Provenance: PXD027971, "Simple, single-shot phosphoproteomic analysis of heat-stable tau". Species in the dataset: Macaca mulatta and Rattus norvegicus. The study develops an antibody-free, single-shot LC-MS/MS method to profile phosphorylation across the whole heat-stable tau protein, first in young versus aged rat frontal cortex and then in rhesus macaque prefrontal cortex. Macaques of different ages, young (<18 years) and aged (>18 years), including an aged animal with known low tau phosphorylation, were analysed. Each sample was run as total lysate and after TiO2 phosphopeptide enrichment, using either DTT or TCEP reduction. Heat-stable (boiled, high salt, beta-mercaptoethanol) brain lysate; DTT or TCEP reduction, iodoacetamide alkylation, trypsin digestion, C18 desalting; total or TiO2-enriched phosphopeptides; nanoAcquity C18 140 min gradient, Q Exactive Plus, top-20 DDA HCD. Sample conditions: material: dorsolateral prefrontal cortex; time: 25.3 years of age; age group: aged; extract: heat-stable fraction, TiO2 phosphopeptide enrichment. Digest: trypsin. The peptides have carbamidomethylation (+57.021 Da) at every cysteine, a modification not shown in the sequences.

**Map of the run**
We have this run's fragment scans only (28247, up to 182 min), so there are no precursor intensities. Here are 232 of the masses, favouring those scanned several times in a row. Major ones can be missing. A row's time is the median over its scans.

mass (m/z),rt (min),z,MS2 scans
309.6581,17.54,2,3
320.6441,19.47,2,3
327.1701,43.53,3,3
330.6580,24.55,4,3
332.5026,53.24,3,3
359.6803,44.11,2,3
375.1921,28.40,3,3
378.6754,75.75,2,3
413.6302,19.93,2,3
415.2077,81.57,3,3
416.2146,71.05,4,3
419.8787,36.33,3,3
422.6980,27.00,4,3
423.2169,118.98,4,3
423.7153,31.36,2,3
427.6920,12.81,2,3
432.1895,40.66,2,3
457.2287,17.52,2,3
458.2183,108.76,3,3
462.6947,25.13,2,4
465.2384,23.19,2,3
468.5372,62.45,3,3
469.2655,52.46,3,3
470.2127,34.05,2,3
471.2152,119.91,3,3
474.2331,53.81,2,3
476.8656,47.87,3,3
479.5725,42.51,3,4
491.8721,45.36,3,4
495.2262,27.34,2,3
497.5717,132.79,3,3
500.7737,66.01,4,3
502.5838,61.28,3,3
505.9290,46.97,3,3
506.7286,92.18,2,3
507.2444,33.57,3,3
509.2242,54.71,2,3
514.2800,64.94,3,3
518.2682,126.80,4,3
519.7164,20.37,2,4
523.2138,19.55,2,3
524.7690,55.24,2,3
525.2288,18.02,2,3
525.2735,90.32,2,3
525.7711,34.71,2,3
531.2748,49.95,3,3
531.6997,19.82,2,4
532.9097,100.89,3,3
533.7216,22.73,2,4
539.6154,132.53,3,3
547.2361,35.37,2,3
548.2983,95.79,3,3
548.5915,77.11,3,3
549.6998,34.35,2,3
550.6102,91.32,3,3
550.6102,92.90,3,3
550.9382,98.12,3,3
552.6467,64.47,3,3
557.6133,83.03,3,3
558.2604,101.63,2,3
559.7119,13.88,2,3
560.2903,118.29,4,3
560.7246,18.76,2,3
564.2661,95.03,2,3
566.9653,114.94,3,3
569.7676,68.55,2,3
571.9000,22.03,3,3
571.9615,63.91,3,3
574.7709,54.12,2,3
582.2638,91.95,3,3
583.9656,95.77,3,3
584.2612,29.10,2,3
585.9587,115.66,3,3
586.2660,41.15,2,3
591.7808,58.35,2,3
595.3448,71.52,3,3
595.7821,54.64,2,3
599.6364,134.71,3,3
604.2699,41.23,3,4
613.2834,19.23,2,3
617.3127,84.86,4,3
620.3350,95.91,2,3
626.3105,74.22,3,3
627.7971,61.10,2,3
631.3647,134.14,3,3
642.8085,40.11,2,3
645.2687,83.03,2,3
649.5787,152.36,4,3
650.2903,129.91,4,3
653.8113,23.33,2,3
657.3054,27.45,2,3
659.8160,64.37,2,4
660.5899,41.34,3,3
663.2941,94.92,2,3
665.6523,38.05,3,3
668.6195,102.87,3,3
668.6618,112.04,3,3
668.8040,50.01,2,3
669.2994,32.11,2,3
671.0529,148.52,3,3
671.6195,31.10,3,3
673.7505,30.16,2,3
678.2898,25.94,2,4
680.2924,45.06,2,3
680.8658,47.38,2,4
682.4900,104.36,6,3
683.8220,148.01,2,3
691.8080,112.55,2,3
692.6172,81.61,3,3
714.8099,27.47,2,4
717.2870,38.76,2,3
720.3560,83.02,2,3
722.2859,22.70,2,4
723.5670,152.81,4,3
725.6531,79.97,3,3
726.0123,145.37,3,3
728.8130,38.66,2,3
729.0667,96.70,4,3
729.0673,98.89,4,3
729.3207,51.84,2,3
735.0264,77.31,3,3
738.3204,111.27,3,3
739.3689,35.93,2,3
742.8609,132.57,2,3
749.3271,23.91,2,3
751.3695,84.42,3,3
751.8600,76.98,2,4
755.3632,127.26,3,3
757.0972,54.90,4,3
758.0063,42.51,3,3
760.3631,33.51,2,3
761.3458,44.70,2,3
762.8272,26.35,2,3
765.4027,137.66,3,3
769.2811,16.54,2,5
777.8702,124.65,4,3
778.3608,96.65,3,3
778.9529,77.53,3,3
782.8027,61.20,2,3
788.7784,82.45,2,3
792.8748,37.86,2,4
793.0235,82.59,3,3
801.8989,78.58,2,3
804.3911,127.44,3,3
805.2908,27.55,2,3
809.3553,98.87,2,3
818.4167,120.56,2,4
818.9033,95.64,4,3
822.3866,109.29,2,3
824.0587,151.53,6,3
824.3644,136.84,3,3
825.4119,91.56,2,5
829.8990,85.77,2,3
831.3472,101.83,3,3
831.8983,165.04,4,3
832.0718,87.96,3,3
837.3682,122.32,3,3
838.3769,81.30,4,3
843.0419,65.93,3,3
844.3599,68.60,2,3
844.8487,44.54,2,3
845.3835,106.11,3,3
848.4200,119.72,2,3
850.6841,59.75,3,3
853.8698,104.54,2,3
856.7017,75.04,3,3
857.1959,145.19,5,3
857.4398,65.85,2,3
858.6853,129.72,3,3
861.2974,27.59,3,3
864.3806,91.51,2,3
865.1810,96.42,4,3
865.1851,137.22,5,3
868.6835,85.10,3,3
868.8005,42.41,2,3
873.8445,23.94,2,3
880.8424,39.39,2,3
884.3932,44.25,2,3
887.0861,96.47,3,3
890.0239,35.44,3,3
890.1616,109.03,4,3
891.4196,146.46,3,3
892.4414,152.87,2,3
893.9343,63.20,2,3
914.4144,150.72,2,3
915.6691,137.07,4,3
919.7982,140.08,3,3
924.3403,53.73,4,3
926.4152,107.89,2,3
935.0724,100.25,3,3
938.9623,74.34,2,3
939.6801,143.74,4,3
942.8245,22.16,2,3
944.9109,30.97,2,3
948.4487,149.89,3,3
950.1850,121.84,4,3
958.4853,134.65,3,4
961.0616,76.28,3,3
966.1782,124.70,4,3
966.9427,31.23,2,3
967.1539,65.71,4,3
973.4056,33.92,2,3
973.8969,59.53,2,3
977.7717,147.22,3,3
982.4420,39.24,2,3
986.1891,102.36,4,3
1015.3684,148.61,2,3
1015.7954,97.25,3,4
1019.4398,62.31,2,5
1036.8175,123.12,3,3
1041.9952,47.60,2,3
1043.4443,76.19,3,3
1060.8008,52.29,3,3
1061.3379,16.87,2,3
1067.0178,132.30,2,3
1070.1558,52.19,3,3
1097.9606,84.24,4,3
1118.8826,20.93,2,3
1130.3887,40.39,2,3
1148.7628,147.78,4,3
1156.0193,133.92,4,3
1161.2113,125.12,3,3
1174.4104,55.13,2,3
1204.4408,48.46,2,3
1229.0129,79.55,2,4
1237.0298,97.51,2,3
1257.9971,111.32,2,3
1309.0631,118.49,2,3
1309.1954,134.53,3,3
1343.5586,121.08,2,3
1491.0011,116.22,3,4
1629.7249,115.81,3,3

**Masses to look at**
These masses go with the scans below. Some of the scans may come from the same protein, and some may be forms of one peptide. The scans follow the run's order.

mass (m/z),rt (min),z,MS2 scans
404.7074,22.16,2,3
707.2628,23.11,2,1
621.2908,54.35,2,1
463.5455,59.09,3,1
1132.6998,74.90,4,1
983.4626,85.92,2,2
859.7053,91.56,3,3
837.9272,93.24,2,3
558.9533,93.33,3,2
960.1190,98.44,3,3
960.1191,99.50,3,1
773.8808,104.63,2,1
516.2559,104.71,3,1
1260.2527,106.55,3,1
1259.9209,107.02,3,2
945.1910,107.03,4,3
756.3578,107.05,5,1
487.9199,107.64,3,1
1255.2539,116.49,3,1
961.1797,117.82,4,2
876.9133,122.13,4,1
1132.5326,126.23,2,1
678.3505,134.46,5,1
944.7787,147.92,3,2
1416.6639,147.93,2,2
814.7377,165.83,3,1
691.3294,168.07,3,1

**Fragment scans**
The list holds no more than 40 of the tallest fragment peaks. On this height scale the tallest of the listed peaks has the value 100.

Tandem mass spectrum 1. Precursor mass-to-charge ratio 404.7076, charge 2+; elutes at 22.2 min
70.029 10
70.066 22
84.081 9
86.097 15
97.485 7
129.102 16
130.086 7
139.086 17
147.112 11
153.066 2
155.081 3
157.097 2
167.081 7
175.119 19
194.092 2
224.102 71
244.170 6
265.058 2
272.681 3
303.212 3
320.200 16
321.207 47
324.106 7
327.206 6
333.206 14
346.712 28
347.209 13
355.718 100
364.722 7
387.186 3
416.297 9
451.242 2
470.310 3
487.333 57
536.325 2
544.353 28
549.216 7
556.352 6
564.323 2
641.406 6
Proposed peptide: S(ph)PGAIKR (near certain)
From: SH3-containing GRB2-like protein 3-interacting protein 1 (SGIP1, F7HM60)
Labelled peaks:
70.066	P immonium
84.081	K-NH3 immonium
86.097	L/I immonium
155.081	int PG
167.081	b2-H3PO4
175.119	y1
224.102	b3-H3PO4
244.170	y4++
265.058	b2
272.681	y5++
303.212	y2
321.207	y6++
355.718	parent-H3PO4++
416.297	y3
470.310	y4-NH3
487.333	y4
536.325	b6-H3PO4
544.353	y5
641.406	y6

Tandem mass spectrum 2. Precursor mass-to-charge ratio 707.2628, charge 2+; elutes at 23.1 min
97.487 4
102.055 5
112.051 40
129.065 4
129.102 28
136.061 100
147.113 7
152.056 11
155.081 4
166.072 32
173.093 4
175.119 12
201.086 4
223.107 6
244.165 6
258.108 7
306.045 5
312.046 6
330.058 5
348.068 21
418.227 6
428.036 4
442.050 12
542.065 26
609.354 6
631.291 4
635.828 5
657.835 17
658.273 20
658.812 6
Proposed peptide: no confident match

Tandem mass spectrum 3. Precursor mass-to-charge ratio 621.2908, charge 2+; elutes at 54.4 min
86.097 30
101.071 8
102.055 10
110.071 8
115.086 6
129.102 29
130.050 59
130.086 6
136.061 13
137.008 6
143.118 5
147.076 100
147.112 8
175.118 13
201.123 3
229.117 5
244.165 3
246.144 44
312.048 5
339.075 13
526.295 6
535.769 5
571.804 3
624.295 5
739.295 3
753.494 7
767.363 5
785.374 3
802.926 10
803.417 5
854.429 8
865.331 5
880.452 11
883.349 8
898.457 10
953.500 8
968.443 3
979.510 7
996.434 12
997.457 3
Proposed peptide: KQTS(ph)VDSGIVQ (likely); else KQT(ph)SVDSGIVQ (long shot)
From: Dedicator of cytokinesis protein 1 (EGK_20171, G7N1D6)
Labelled peaks (best match):
86.097	L/I immonium
101.071	Q immonium
130.050	y1-NH3
147.076	y1
229.117	y2-NH3
246.144	y2
526.295	b5-H3PO4
739.295	b6
785.374	b8-H3PO4
865.331	b8-H2O
883.349	b8
898.457	b9-H3PO4
968.443	a9
996.434	b9

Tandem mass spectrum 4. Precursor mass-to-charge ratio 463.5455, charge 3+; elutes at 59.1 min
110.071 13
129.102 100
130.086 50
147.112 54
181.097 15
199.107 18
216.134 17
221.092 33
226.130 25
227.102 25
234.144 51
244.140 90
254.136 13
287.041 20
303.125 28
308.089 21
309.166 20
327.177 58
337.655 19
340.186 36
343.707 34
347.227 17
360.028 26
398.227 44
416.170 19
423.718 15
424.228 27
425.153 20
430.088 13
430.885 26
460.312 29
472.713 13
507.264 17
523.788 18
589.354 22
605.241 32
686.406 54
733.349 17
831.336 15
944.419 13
Proposed peptide: RST(ph)PT(ph)PELISK (very likely); else RS(ph)TPT(ph)PELISK (long shot)
From: SH3-containing GRB2-like protein 3-interacting protein 1 (SGIP1, F7HM60)
Labelled peaks (best match):
129.102	y1-H2O
130.086	y1-NH3
147.112	y1
199.107	int PE-CO
216.134	y2-H2O
226.130	b2-H2O
227.102	int PE
234.144	y2
244.140	b2
303.125	b5-H3PO4++
327.177	b3-H3PO4
340.186	int PEL
343.707	y6++
347.227	y3
416.170	b7-H3PO4++
424.228	b4-H3PO4
425.153	b3
430.885	parent-H3PO4+++
460.312	y4
472.713	b8-H3PO4++
589.354	y5
605.241	b5-H3PO4
686.406	y6
831.336	b7-H3PO4
944.419	b8-H3PO4

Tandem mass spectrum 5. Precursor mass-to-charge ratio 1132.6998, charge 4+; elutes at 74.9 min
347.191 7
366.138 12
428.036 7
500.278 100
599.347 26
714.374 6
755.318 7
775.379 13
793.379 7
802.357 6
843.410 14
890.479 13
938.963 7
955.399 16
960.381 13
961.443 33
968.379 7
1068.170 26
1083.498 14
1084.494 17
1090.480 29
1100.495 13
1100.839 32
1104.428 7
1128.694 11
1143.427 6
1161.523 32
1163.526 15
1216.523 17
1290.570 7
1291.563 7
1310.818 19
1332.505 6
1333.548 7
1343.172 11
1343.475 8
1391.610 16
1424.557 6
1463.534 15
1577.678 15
Proposed peptide: no reliable match

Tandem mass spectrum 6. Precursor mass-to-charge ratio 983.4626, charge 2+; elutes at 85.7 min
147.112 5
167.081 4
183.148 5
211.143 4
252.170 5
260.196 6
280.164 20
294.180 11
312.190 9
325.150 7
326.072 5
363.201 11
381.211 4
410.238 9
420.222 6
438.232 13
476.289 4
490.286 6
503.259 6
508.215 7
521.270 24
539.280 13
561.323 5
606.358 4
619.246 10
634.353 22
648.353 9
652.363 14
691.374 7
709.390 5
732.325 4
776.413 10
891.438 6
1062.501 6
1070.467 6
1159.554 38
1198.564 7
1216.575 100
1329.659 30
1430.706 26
Proposed peptide: TGS(ph)PLTIGPGNDQSATEIK (very likely); else T(ph)GSPLTIGPGNDQSATEIK (long shot)
From: SH3-containing GRB2-like protein 3-interacting protein 1 (SGIP1, F7HM60)
Labelled peaks (best match):
147.112	y1
183.148	int PL-CO
211.143	int PL
260.196	y2
294.180	int PLT-H2O
312.190	int PLT
325.150	b4-H3PO4
326.072	b3
438.232	b5-H3PO4
490.286	y4
539.280	b6-H3PO4
561.323	y5
619.246	b6-H2O
648.353	y6
652.363	b7-H3PO4
709.390	b8-H3PO4
732.325	b7-H2O
776.413	y7
891.438	y8
1062.501	y10
1159.554	y11
1198.564	y12-H2O
1216.575	y12
1329.659	y13
1430.706	y14

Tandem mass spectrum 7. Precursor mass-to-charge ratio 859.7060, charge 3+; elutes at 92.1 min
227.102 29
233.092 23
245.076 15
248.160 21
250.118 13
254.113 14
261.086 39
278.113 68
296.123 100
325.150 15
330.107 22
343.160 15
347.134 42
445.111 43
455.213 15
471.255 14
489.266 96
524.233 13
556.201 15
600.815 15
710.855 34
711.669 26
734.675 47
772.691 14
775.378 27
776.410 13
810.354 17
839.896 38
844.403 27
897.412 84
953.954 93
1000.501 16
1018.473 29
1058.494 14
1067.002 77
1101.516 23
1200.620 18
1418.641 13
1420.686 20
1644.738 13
Proposed peptide: YNS(ph)PELDEEGYSIRPEEPGSTK (near certain)
From: SH3-containing GRB2-like protein 3-interacting protein 1 (SGIP1, F7HM60)
Labelled peaks:
227.102	int PE
245.076	int DE
248.160	y2
250.118	a2
261.086	b2-NH3
278.113	b2
343.160	int PGST
347.134	b3-H3PO4
445.111	b3
455.213	int PELD
471.255	y5-H2O
489.266	y5
600.815	y11++
710.855	y13++
711.669	y19+++
775.378	y14++
839.896	y15++
844.403	y8
897.412	y16++
953.954	y17++
1000.501	y9
1018.473	y18++
1058.494	y19-NH3++
1067.002	y19++
1101.516	y20-H3PO4++
1200.620	y11

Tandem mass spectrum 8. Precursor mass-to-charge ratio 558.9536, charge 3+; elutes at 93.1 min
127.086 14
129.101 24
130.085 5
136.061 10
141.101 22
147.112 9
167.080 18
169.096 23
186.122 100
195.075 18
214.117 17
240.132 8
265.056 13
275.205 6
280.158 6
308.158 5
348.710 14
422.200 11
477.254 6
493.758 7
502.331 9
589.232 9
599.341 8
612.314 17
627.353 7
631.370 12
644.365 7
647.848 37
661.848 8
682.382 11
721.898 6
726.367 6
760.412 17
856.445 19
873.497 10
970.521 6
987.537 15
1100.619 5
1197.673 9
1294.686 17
Proposed peptide: NVPS(ph)PLNLEEVQKK (near certain)
From: SH3-containing GRB2-like protein 3-interacting protein 1 (SGIP1, F7HM60)
Labelled peaks:
129.101	y1-H2O
130.085	y1-NH3
147.112	y1
186.122	a2
214.117	b2
265.056	int PS(ph)
275.205	y2
502.331	y4
589.232	int PS(ph)PLN
599.341	y10++
631.370	y5
682.382	y12-H3PO4++
760.412	y6
873.497	y7
987.537	y8
1100.619	y9
1197.673	y10

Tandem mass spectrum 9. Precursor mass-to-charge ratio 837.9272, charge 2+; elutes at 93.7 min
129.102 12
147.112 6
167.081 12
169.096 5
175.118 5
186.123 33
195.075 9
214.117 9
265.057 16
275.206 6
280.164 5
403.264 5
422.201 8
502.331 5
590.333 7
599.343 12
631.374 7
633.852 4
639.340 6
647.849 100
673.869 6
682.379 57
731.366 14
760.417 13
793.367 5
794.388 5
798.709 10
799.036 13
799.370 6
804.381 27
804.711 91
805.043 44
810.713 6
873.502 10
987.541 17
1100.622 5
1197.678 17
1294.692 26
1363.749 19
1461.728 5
Same neutral mass as scan 8, at another charge. Recurring here: scan 8's y4, y5, y6, y7, y8, y9, y10 and y10++.
Proposed peptide: NVPS(ph)PLNLEEVQKK (near certain)
From: SH3-containing GRB2-like protein 3-interacting protein 1 (SGIP1, F7HM60)
Labelled peaks:
129.102	y1-H2O
147.112	y1
186.123	a2
214.117	b2
275.206	y2
403.264	y3
502.331	y4
599.343	y10++
631.374	y5
633.852	y11-H3PO4++
682.379	y12-H3PO4++
731.366	y12++
760.417	y6
873.502	y7
987.541	y8
1100.622	y9
1197.678	y10
1363.749	y12-H3PO4
1461.728	y12

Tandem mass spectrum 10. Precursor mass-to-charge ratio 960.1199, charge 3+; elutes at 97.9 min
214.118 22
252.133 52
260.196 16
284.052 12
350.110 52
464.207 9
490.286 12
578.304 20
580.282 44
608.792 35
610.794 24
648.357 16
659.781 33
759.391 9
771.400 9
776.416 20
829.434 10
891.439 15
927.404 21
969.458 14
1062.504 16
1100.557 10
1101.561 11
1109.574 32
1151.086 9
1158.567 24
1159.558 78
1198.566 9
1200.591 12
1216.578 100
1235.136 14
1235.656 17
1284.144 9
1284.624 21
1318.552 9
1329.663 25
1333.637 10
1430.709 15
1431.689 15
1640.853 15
Against scan 6, the neutral mass is about 912.43 Da heavier. The peaks in common include that scan's y6, y7, y8, y10, y11, y12, y13 and y14.
Proposed peptide: NVPAT(ph)PPRTGS(ph)PLTIGPGNDQSATEIK (very likely); else NVPAT(ph)PPRT(ph)GSPLTIGPGNDQSATEIK (long shot)
From: SH3-containing GRB2-like protein 3-interacting protein 1 (SGIP1, F7HM60)
Labelled peaks (best match):
214.118	b2
260.196	y2
350.110	int PAT(ph)
490.286	y4
580.282	y11++
608.792	y12++
648.357	y6
759.391	y7-NH3
776.416	y7
891.439	y8
1062.504	y10
1109.574	y22-H3PO4++
1158.567	y22++
1159.558	y11
1198.566	y12-H2O
1216.578	y12
1329.663	y13
1430.709	y14
1640.853	y16

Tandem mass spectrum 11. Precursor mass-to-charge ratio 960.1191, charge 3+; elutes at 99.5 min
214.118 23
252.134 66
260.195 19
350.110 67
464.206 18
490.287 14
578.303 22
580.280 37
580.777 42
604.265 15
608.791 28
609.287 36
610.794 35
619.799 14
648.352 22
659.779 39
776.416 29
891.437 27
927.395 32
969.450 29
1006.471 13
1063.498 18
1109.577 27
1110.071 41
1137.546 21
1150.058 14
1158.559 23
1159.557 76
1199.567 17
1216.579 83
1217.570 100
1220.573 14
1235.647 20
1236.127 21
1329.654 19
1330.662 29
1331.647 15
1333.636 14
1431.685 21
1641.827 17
Same precursor as scan 10, but 2 min later. Recurring here: that scan's y7, y8, y11, y11++, y12, y12++, y13 and y22++.
Proposed peptide: NVPAT(ph)PPRTGS(ph)PLTIGPGNDQSATEIK (very likely)
From: SH3-containing GRB2-like protein 3-interacting protein 1 (SGIP1, F7HM60)
Labelled peaks:
214.118	b2
260.195	y2
350.110	int PAT(ph)
490.287	y4
580.280	y11++
580.777	y11++ isotope
608.791	y12++
609.287	y12++ isotope
648.352	y6
776.416	y7
891.437	y8
1109.577	y22-H3PO4++
1110.071	y22-H3PO4++ isotope
1150.058	y22-NH3++
1158.559	y22++
1159.557	y11
1216.579	y12
1329.654	y13
1330.662	y13 isotope

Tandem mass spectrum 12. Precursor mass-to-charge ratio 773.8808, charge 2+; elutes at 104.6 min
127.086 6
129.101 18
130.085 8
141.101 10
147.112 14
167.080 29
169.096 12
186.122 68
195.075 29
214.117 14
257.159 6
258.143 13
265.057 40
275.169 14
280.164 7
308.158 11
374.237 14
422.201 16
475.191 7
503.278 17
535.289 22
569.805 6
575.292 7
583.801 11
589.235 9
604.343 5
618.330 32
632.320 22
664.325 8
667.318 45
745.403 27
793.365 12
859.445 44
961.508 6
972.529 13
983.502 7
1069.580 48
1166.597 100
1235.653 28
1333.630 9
Relative to scan 8, this peptide measures about 128.09 Da lighter. Shared peaks include that scan's b2 and y1. Shifted by that mass: that scan's y4 to 374.237 (y3 here), y5 to 503.278 (y4 here), y6 to 632.320 (y5 here), y7 to 745.403 (y6 here), y8 to 859.445 (y7 here).
Proposed peptide: NVPS(ph)PLNLEEVQK (near certain)
From: SH3-containing GRB2-like protein 3-interacting protein 1 (SGIP1, F7HM60)
Labelled peaks:
129.101	y1-H2O
130.085	y1-NH3
147.112	y1
186.122	a2
214.117	b2
257.159	y2-H2O
258.143	y2-NH3
265.057	int PS(ph)
275.169	y2
374.237	y3
475.191	int PS(ph)PL
503.278	y4
535.289	y9++
569.805	y10-H3PO4++
589.235	int PS(ph)PLN
618.330	y11-H3PO4++
632.320	y5
667.318	y11++
745.403	y6
859.445	y7
972.529	y8
1069.580	y9
1235.653	y11-H3PO4
1333.630	y11

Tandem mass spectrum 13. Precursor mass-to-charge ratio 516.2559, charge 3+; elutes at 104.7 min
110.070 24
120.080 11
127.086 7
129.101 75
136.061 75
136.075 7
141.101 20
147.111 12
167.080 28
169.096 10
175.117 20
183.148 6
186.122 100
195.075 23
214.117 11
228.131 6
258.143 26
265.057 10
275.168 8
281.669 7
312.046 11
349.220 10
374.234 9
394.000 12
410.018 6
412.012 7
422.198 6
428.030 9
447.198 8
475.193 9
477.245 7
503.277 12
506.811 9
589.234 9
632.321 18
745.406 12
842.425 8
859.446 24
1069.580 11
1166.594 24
Same neutral mass as scan 12, in a different charge state and at about the same time. Recurring here: scan 12's y1, y2, y3, y4, y5, y6, y7 and y9.
Proposed peptide: NVPS(ph)PLNLEEVQK (near certain)
From: SH3-containing GRB2-like protein 3-interacting protein 1 (SGIP1, F7HM60)
Labelled peaks:
129.101	y1-H2O
147.111	y1
186.122	a2
214.117	b2
258.143	y2-NH3
275.168	y2
374.234	y3
475.193	int PS(ph)PL
477.245	b5-H3PO4
503.277	y4
589.234	int PS(ph)PLN
632.321	y5
745.406	y6
842.425	y7-NH3
859.446	y7
1069.580	y9

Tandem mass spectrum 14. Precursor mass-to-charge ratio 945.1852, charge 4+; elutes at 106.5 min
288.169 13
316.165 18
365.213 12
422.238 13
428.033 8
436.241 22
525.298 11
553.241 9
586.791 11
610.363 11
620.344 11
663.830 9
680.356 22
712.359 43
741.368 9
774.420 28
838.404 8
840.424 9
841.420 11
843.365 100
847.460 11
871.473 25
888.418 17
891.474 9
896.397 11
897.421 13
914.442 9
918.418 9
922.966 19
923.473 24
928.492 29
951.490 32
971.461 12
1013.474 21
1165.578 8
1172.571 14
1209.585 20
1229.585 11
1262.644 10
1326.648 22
Proposed peptide: EKVVS(ph)PPATPDNPADS(ph)PAPGPLGPPGPM(ox)GPPGPPGPPR (likely); else EKVVS(ph)PPAT(ph)PDNPADSPAPGPLGPPGPM(ox)GPPGPPGPPR (long shot)
From: SH3-containing GRB2-like protein 3-interacting protein 1 (SGIP1, F7HM60)
Labelled peaks (best match):
365.213	int PGPL
422.238	int PGPLG
436.241	y9++
525.298	b5-H3PO4
553.241	int PPGPM(ox)G
586.791	y12++
620.344	y6
663.830	y14++
680.356	y15-CH4SO++
712.359	y15++
774.420	y8
871.473	y9
888.418	b8
891.474	b9-H3PO4
914.442	y20-NH3++
918.418	b18-H3PO4++
922.966	y20++
923.473	y20++ isotope
928.492	y10
971.461	b9-H2O
1172.571	y12
1229.585	y13
1326.648	y14

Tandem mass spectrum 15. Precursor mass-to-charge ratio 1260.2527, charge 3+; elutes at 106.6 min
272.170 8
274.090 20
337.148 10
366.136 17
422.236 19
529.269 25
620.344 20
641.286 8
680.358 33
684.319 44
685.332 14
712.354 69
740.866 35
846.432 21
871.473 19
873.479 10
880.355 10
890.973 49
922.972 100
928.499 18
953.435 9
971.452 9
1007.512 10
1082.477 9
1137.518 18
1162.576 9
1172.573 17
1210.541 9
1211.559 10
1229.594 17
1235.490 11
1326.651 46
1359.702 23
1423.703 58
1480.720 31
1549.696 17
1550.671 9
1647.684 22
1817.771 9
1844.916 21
Proposed peptide: EKVVS(ph)PPAT(ph)PDNPADSPAPGPLGPPGPM(ox)GPPGPPGPPR isolated at M+1 (toss-up); else EKVVS(ph)PPATPDNPADS(ph)PAPGPLGPPGPM(ox)GPPGPPGPPR isolated at M+1 (long shot); else EKVVS(ph)PPAT(ph)PDN(deam)PADSPAPGPLGPPGPM(ox)GPPGPPGPPR (long shot); else EKVVS(ph)PPAT(ph)PDNPADSPAPGPLGPPGP(ox)MGPPGPPGPPR isolated at M+1 (long shot)
From: SH3-containing GRB2-like protein 3-interacting protein 1 (SGIP1, F7HM60)
Labelled peaks (best match):
272.170	y2
422.236	int PGPLG
620.344	y6
680.358	y15-CH4SO++
712.354	y15++
740.866	y16++
871.473	y9
890.973	y20-CH4SO++
922.972	y20++
928.499	y10
971.452	b9-H3PO4
1172.573	y12
1229.594	y13
1326.651	y14
1359.702	y15-CH4SO
1423.703	y15
1480.720	y16
1844.916	y20

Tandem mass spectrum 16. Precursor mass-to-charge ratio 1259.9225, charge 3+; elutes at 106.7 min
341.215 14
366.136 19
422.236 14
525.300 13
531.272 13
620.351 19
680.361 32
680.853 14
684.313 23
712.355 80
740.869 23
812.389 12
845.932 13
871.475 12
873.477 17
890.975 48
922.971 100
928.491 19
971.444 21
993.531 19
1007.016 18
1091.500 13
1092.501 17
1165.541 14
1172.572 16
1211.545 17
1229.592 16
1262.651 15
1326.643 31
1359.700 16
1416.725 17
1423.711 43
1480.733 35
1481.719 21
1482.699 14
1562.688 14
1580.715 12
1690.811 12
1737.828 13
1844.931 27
Proposed peptide: EKVVS(ph)PPAT(ph)PDNPADSPAPGPLGPPGPM(ox)GPPGPPGPPR (toss-up); else EKVVS(ph)PPATPDNPADS(ph)PAPGPLGPPGPM(ox)GPPGPPGPPR (toss-up)
From: SH3-containing GRB2-like protein 3-interacting protein 1 (SGIP1, F7HM60)
Labelled peaks (best match):
422.236	int PGPLG
525.300	b5-H3PO4
620.351	y6
680.361	y15-CH4SO++
712.355	y15++
740.869	y16++
845.932	y18++
871.475	y9
890.975	y20-CH4SO++
922.971	y20++
928.491	y10
971.444	b9-H3PO4
1007.016	y22++
1172.572	y12
1229.592	y13
1262.651	y14-CH4SO
1326.643	y14
1359.700	y15-CH4SO
1416.725	y16-CH4SO
1423.711	y15
1480.733	y16
1580.715	b15-H3PO4
1844.931	y20

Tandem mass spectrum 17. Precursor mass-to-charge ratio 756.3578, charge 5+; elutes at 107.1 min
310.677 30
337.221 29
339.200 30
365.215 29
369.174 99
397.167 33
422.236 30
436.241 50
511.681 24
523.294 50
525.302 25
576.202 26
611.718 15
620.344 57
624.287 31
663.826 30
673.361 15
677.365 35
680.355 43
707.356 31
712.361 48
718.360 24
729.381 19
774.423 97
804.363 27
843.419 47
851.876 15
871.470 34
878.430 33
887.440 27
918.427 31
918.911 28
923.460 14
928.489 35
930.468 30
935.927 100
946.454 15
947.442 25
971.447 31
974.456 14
Proposed peptide: EKVVS(ph)PPAT(ph)PDNPADSPAPGPLGPPGPM(ox)GPPGPPGPPR (likely); else EKVVS(ph)PPATPDNPADS(ph)PAPGPLGPPGPM(ox)GPPGPPGPPR (long shot)
From: SH3-containing GRB2-like protein 3-interacting protein 1 (SGIP1, F7HM60)
Labelled peaks (best match):
310.677	y6++
339.200	b3-H2O
365.215	int PGPL
422.236	int PGPLG
436.241	y9++
523.294	y5
525.302	b5-H3PO4
620.344	y6
663.826	y14++
677.365	y7
680.355	y15-CH4SO++
712.361	y15++
774.423	y8
871.470	y9
928.489	y10
971.447	b9-H3PO4

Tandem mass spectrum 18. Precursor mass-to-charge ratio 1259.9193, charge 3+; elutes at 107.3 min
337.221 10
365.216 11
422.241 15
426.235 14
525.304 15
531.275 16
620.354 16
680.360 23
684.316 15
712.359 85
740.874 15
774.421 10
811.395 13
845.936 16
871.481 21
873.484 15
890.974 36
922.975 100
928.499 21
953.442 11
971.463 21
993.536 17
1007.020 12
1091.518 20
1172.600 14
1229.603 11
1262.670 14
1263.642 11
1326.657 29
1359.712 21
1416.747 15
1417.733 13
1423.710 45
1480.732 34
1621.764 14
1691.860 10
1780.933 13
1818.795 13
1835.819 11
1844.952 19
Proposed peptide: EKVVS(ph)PPAT(ph)PDNPADSPAPGPLGPPGPM(ox)GPPGPPGPPR (toss-up); else EKVVS(ph)PPATPDNPADS(ph)PAPGPLGPPGPM(ox)GPPGPPGPPR (long shot)
From: SH3-containing GRB2-like protein 3-interacting protein 1 (SGIP1, F7HM60)
Labelled peaks (best match):
365.216	int PGPL
422.241	int PGPLG
525.304	b5-H3PO4
620.354	y6
680.360	y15-CH4SO++
712.359	y15++
740.874	y16++
774.421	y8
845.936	y18++
871.481	y9
890.974	y20-CH4SO++
922.975	y20++
928.499	y10
971.463	b9-H3PO4
1007.020	y22++
1172.600	y12
1229.603	y13
1326.657	y14
1359.712	y15-CH4SO
1423.710	y15
1480.732	y16
1780.933	y20-CH4SO
1835.819	b18-H3PO4
1844.952	y20

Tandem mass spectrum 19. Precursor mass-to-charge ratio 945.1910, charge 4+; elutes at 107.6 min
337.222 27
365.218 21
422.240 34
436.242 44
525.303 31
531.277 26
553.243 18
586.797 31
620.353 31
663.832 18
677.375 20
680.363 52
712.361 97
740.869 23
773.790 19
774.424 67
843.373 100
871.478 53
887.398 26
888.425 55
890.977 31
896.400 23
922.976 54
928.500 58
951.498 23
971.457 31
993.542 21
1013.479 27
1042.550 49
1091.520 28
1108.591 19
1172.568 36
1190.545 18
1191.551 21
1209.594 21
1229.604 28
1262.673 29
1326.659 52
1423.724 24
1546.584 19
Proposed peptide: EKVVS(ph)PPAT(ph)PDNPADSPAPGPLGPPGPM(ox)GPPGPPGPPR (likely); else EKVVS(ph)PPATPDNPADS(ph)PAPGPLGPPGPM(ox)GPPGPPGPPR (long shot)
From: SH3-containing GRB2-like protein 3-interacting protein 1 (SGIP1, F7HM60)
Labelled peaks (best match):
365.218	int PGPL
422.240	int PGPLG
436.242	y9++
525.303	b5-H3PO4
553.243	int PPGPM(ox)G
586.797	y12++
620.353	y6
663.832	y14++
677.375	y7
680.363	y15-CH4SO++
712.361	y15++
740.869	y16++
774.424	y8
871.478	y9
888.425	b8
890.977	y20-CH4SO++
922.976	y20++
928.500	y10
971.457	b9-H3PO4
1108.591	y12-CH4SO
1229.604	y13
1326.659	y14
1423.724	y15

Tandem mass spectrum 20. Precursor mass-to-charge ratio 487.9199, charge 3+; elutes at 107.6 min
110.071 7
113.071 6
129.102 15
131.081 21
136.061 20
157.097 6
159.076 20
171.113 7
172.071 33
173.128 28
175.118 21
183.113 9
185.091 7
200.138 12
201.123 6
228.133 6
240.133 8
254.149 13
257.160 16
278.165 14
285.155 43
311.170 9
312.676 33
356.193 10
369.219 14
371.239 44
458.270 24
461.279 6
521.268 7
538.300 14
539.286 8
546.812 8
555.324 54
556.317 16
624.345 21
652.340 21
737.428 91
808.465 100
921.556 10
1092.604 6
Proposed peptide: ASIGNIALS(ph)PSPVR (near certain)
From: SH3-containing GRB2-like protein 3-interacting protein 1 (SGIP1, F7HM60)
Labelled peaks:
131.081	a2
157.097	int PS-CO
159.076	b2
171.113	int IG
172.071	int GN
173.128	int SI-CO
175.118	y1
183.113	int SI-H2O
185.091	int PS
200.138	int NI-CO
201.123	int SI
228.133	int NI
254.149	b3-H2O
257.160	y2-NH3
278.165	y5++
285.155	int IGN
311.170	b4-H2O
312.676	y6-H3PO4++
356.193	int GNIA
369.219	y7-H3PO4++
371.239	y3
458.270	y4
461.279	y9-H3PO4++
538.300	b6-H2O
539.286	b6-NH3
546.812	y11-H3PO4++
555.324	y5
624.345	y6-H3PO4
652.340	y12++
737.428	y7-H3PO4
808.465	y8-H3PO4
921.556	y9-H3PO4
1092.604	y11-H3PO4

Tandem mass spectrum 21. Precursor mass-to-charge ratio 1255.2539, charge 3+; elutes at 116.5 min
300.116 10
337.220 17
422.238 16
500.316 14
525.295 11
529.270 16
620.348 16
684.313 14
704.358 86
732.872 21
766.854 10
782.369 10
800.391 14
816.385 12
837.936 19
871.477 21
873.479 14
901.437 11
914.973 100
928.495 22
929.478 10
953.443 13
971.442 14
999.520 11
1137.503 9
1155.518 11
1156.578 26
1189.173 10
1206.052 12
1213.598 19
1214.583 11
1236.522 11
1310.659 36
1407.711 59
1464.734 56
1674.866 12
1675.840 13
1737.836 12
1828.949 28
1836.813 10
Proposed peptide: EKVVS(ph)PPAT(ph)PDNPADSPAPGPLGPPGPMGPPGPPGPPR isolated at M+2 (toss-up); else EKVVS(ph)PPATPDNPADS(ph)PAPGPLGPPGPMGPPGPPGPPR isolated at M+2 (toss-up); else EKVVS(ph)PPATPDN(deam)PADS(ph)PAPGPLGPPGPMGPPGPPGPPR isolated at M+1 (long shot)
From: SH3-containing GRB2-like protein 3-interacting protein 1 (SGIP1, F7HM60)
Labelled peaks (best match):
300.116	int DSP
422.238	int PGPLG
525.295	b5-H3PO4
620.348	y6
704.358	y15++
732.872	y16++
837.936	y18++
871.477	y9
914.973	y20++
928.495	y10
1156.578	y12
1213.598	y13
1310.659	y14
1407.711	y15
1464.734	y16
1674.866	y18
1828.949	y20

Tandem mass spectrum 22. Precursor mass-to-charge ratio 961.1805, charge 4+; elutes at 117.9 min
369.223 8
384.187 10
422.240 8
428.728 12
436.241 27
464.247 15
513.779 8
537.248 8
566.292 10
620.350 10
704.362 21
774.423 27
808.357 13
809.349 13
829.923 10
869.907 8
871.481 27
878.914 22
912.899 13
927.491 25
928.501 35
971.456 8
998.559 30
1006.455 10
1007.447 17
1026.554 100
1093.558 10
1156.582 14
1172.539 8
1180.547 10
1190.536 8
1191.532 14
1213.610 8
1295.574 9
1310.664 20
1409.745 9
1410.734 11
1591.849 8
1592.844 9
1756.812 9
Proposed peptide: EKVVS(ph)PPAT(ph)PDNPADS(ph)PAPGPLGPPGPMGPPGPPGPPR (likely)
From: SH3-containing GRB2-like protein 3-interacting protein 1 (SGIP1, F7HM60), if the peptide is right
Labelled peaks:
369.223	y3
422.240	int PGPLG
436.241	y9++
537.248	int PPGPMG
620.350	y6
704.362	y15++
774.423	y8
871.481	y9
928.501	y10
971.456	b9-H3PO4
1156.582	y12
1213.610	y13
1310.664	y14

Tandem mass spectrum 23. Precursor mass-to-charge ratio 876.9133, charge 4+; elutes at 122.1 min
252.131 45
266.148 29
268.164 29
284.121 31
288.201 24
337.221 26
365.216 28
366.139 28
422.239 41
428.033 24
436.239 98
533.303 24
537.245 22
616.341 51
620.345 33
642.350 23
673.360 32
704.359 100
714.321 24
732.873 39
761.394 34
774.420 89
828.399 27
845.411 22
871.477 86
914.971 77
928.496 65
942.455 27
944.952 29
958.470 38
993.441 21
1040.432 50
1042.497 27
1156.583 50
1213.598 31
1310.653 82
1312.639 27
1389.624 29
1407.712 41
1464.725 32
Proposed peptide: VVS(ph)PPAT(ph)PDNPADSPAPGPLGPPGPMGPPGPPGPPR (likely); else VVS(ph)PPATPDNPADS(ph)PAPGPLGPPGPMGPPGPPGPPR (long shot)
From: SH3-containing GRB2-like protein 3-interacting protein 1 (SGIP1, F7HM60)
Labelled peaks (best match):
252.131	int PGP
266.148	int PPA
268.164	b3-H3PO4
284.121	int PAD
365.216	b4-H3PO4
366.139	b3
422.239	int PGPLG
436.239	y9++
533.303	b6-H3PO4
537.245	int PPGPMG
620.345	y6
704.359	y15++
714.321	b7-H3PO4
732.873	y16++
774.420	y8
871.477	y9
914.971	y20++
928.496	y10
1040.432	b10-H3PO4
1042.497	y11-NH3
1156.583	y12
1213.598	y13
1310.653	y14
1407.712	y15
1464.725	y16

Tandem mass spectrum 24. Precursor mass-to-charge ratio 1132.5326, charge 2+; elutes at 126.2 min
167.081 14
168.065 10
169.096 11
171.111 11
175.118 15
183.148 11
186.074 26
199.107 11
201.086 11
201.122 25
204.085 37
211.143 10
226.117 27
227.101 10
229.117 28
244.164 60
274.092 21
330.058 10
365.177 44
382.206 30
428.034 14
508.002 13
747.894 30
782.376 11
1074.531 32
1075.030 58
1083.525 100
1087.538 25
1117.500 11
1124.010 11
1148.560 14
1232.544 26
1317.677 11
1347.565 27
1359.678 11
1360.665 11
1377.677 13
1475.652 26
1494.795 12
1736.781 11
Proposed peptide: VAEQTFIKDDYLETLSS(ph)PK (toss-up); else VAEQTFIKDDYLET(ph)LSSPK (long shot); else VAEQTFIKDDYLETLS(ph)SPK (long shot); else VAEQTFIKDDYLETIS(ph)SPK (long shot)
From: SH3-containing GRB2-like protein 3-interacting protein 1 (SGIP1, F7HM60)
Labelled peaks (best match):
171.111	b2
244.164	y2
1117.500	y9
1124.010	parent-NH3++
1232.544	y10
1347.565	y11
1377.677	y12-H3PO4
1475.652	y12

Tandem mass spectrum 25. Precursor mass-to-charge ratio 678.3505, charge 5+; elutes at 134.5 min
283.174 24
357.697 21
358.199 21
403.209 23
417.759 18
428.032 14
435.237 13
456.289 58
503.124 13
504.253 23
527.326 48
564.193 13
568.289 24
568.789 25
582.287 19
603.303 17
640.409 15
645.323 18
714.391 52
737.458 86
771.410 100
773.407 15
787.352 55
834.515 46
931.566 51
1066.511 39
Proposed peptide: LPPGKPGVGDVSRPFS(ph)PPIHSSS(ph)PPPIAPLAR (long shot); else LPPGKPGVGDVSRPFS(ph)PPIHS(ph)SSPPPIAPLAR (long shot); else LPPGKPGVGDVS(ph)RPFSPPIHSSS(ph)PPPIAPLAR (long shot); else LPPGKPGVGDVSRPFS(ph)PPIHSS(ph)SPPPIAPLAR (long shot)
From: SH3-containing GRB2-like protein 3-interacting protein 1 (SGIP1, F7HM60), if the peptide is right
Labelled peaks (best match):
283.174	int PGK
417.759	y8++
456.289	y4
527.326	y5
640.409	y6
737.458	y7
834.515	y8
931.566	y9

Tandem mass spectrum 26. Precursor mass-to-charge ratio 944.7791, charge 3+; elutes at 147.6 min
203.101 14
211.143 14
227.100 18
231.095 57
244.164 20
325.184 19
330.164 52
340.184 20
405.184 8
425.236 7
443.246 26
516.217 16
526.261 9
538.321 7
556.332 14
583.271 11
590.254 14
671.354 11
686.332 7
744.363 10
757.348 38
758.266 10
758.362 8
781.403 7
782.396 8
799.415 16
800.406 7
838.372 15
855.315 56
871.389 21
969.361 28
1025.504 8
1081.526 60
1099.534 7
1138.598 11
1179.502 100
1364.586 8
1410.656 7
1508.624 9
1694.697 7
Proposed peptide: TEVLLDQPEIWGSGQPINPS(ph)MESPK (very likely); else TEVLLDQPEIWGSGQPINPSMES(ph)PK (long shot)
From: SH3-containing GRB2-like protein 3-interacting protein 1 (SGIP1, F7HM60)
Labelled peaks (best match):
203.101	a2
211.143	int PI
227.100	int PE
231.095	b2
244.164	y2
325.184	int PIN
330.164	b3
340.184	int PEI
425.236	b4-H2O
443.246	b4
526.261	int PEIW
538.321	b5-H2O
556.332	b5
590.254	y10++
671.354	b6
757.348	y7-H3PO4
758.266	y6
781.403	b7-H2O
782.396	b7-NH3
799.415	b7
855.315	y7
871.389	y8-H3PO4
969.361	y8
1025.504	b9
1081.526	y10-H3PO4
1138.598	b10
1179.502	y10
1364.586	y12
1410.656	y14-H3PO4
1508.624	y14
1694.697	y15

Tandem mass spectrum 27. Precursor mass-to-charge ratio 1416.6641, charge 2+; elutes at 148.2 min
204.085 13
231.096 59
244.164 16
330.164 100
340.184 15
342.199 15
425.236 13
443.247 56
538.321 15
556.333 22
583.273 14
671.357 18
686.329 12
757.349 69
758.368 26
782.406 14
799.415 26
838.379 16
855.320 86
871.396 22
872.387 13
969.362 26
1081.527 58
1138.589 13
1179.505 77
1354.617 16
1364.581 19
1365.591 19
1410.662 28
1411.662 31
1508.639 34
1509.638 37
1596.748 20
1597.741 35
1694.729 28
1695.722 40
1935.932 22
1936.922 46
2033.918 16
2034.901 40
The same neutral mass as scan 26, in a different charge state. The peaks in common include that scan's b10, y2, y7, y8, y10, y12, y14 and y15.
Proposed peptide: TEVLLDQPEIWGSGQPINPS(ph)MESPK (very likely); else TEVLLDQPEIWGSGQPINPSMES(ph)PK (long shot)
From: SH3-containing GRB2-like protein 3-interacting protein 1 (SGIP1, F7HM60)
Labelled peaks (best match):
231.096	b2
244.164	y2
330.164	b3
340.184	int PEI
342.199	int EVL
425.236	b4-H2O
443.247	b4
538.321	b5-H2O
556.333	b5
671.357	b6
757.349	y7-H3PO4
799.415	b7
855.320	y7
871.396	y8-H3PO4
969.362	y8
1081.527	y10-H3PO4
1138.589	b10
1179.505	y10
1364.581	y12
1365.591	y12 isotope
1410.662	y14-H3PO4
1411.662	y14-H3PO4 isotope
1508.639	y14
1509.638	y14 isotope
1596.748	y15-H3PO4
1597.741	y15-H3PO4 isotope
1694.729	y15
1695.722	y15 isotope
1935.932	y18-H3PO4
1936.922	y18-H3PO4 isotope

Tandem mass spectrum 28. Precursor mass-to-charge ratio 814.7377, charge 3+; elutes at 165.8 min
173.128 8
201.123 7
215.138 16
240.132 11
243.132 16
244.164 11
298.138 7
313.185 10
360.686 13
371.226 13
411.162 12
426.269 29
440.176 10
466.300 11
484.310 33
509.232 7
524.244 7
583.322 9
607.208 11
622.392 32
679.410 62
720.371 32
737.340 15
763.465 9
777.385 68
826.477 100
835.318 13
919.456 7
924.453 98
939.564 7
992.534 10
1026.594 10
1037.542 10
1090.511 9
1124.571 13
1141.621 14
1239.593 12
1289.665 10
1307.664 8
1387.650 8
Proposed peptide: IEKLPS(ph)INDLDSIFGPVLS(ph)PK (near certain)
From: SH3-containing GRB2-like protein 3-interacting protein 1 (SGIP1, F7HM60)
Labelled peaks:
173.128	int SI-CO
201.123	int SI
215.138	a2
243.132	b2
244.164	y2
313.185	y3-H3PO4
360.686	y6++
371.226	b3
411.162	y3
426.269	y4-H3PO4
466.300	b4-H2O
484.310	b4
524.244	y4
607.208	int PS(ph)IND
622.392	y6-H3PO4
679.410	y7-H3PO4
720.371	y6
763.465	b7-H3PO4
777.385	y7
826.477	y8-H3PO4
924.453	y8
939.564	y9-H3PO4
992.534	b9-H3PO4
1026.594	y10-H3PO4
1037.542	y9
1090.511	b9
1124.571	y10
1141.621	y11-H3PO4
1239.593	y11
1307.664	b12-H3PO4
1387.650	b12-H2O

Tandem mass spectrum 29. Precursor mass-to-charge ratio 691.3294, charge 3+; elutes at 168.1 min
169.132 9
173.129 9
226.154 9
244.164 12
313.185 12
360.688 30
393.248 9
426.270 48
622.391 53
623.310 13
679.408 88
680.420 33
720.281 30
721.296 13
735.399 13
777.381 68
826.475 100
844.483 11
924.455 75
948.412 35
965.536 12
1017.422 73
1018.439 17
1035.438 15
Relative to scan 28, the neutral mass is about 370.22 Da lighter. The peaks in common include scan 28's y2, y6++, y7 and y8.
Proposed peptide: LPS(ph)INDLDSIFGPVLS(ph)PK (near certain)
From: SH3-containing GRB2-like protein 3-interacting protein 1 (SGIP1, F7HM60)
Labelled peaks:
226.154	y2-H2O
244.164	y2
313.185	y3-H3PO4
360.688	y6++
393.248	b4-H3PO4
426.270	y4-H3PO4
622.391	y6-H3PO4
623.310	y5
679.408	y7-H3PO4
735.399	b7-H3PO4
777.381	y7
826.475	y8-H3PO4
924.455	y8
948.412	b8
1017.422	b9-H2O
1035.438	b9

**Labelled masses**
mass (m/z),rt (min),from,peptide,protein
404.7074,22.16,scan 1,S(ph)PGAIKR,SGIP1
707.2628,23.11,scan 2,no label,-
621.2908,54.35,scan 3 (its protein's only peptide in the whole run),KQTS(ph)VDSGIVQ (site uncertain),Dedicator of cytokinesis protein 1 (G7N1D6) (rests on one peptide)
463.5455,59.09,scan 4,RST(ph)PT(ph)PELISK (site uncertain),SGIP1
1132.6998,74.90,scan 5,no label,-
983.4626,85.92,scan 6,TGS(ph)PLTIGPGNDQSATEIK (site uncertain),SGIP1
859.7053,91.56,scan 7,YNS(ph)PELDEEGYSIRPEEPGSTK,SGIP1
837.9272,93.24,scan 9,NVPS(ph)PLNLEEVQKK,SGIP1
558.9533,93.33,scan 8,NVPS(ph)PLNLEEVQKK,SGIP1
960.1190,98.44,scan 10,NVPAT(ph)PPRTGS(ph)PLTIGPGNDQSATEIK (site uncertain),SGIP1
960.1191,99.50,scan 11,NVPAT(ph)PPRTGS(ph)PLTIGPGNDQSATEIK,SGIP1
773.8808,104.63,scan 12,NVPS(ph)PLNLEEVQK,SGIP1
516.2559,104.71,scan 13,NVPS(ph)PLNLEEVQK,SGIP1
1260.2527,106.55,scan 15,EKVVS(ph)PPAT(ph)PDNPADSPAPGPLGPPGPM(ox)GPPGPPGPPR isolated at M+1 (modification uncertain),SGIP1
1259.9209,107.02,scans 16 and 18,EKVVS(ph)PPAT(ph)PDNPADSPAPGPLGPPGPM(ox)GPPGPPGPPR (site uncertain),SGIP1
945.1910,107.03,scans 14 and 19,EKVVS(ph)PPATPDNPADS(ph)PAPGPLGPPGPM(ox)GPPGPPGPPR (site uncertain),SGIP1
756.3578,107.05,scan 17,EKVVS(ph)PPAT(ph)PDNPADSPAPGPLGPPGPM(ox)GPPGPPGPPR (site uncertain),SGIP1
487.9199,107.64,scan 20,ASIGNIALS(ph)PSPVR,SGIP1
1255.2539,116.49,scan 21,EKVVS(ph)PPAT(ph)PDNPADSPAPGPLGPPGPMGPPGPPGPPR isolated at M+2 (modification uncertain),SGIP1
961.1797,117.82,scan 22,EKVVS(ph)PPAT(ph)PDNPADS(ph)PAPGPLGPPGPMGPPGPPGPPR (uncertain),"SGIP1, if the peptide is right"
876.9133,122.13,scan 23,VVS(ph)PPAT(ph)PDNPADSPAPGPLGPPGPMGPPGPPGPPR (site uncertain),SGIP1
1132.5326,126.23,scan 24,VAEQTFIKDDYLETLSS(ph)PK (site uncertain),SGIP1
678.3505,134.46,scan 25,LPPGKPGVGDVSRPFS(ph)PPIHSSS(ph)PPPIAPLAR (only a guess),"SGIP1, if the peptide is right"
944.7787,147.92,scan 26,TEVLLDQPEIWGSGQPINPS(ph)MESPK (site uncertain),SGIP1
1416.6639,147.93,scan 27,TEVLLDQPEIWGSGQPINPS(ph)MESPK (site uncertain),SGIP1
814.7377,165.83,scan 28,IEKLPS(ph)INDLDSIFGPVLS(ph)PK,SGIP1
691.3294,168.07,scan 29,LPS(ph)INDLDSIFGPVLS(ph)PK,SGIP1

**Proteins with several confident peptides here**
- Scans 1, 4, 6, 7, 8, 9, 10, 11, 12, 13, 14, 15, 16, 17, 18, 19, 20, 21, 23, 24, 26, 27, 28 and 29: 14 peptides of SH3-containing GRB2-like protein 3-interacting protein 1 (SGIP1, F7HM60). These scans cover residues 76-97, 141-154, 160-166, 178-188, 214-238, 255-302 and 331-401 of its 828 residues. Scans 22 and 25 may belong here too.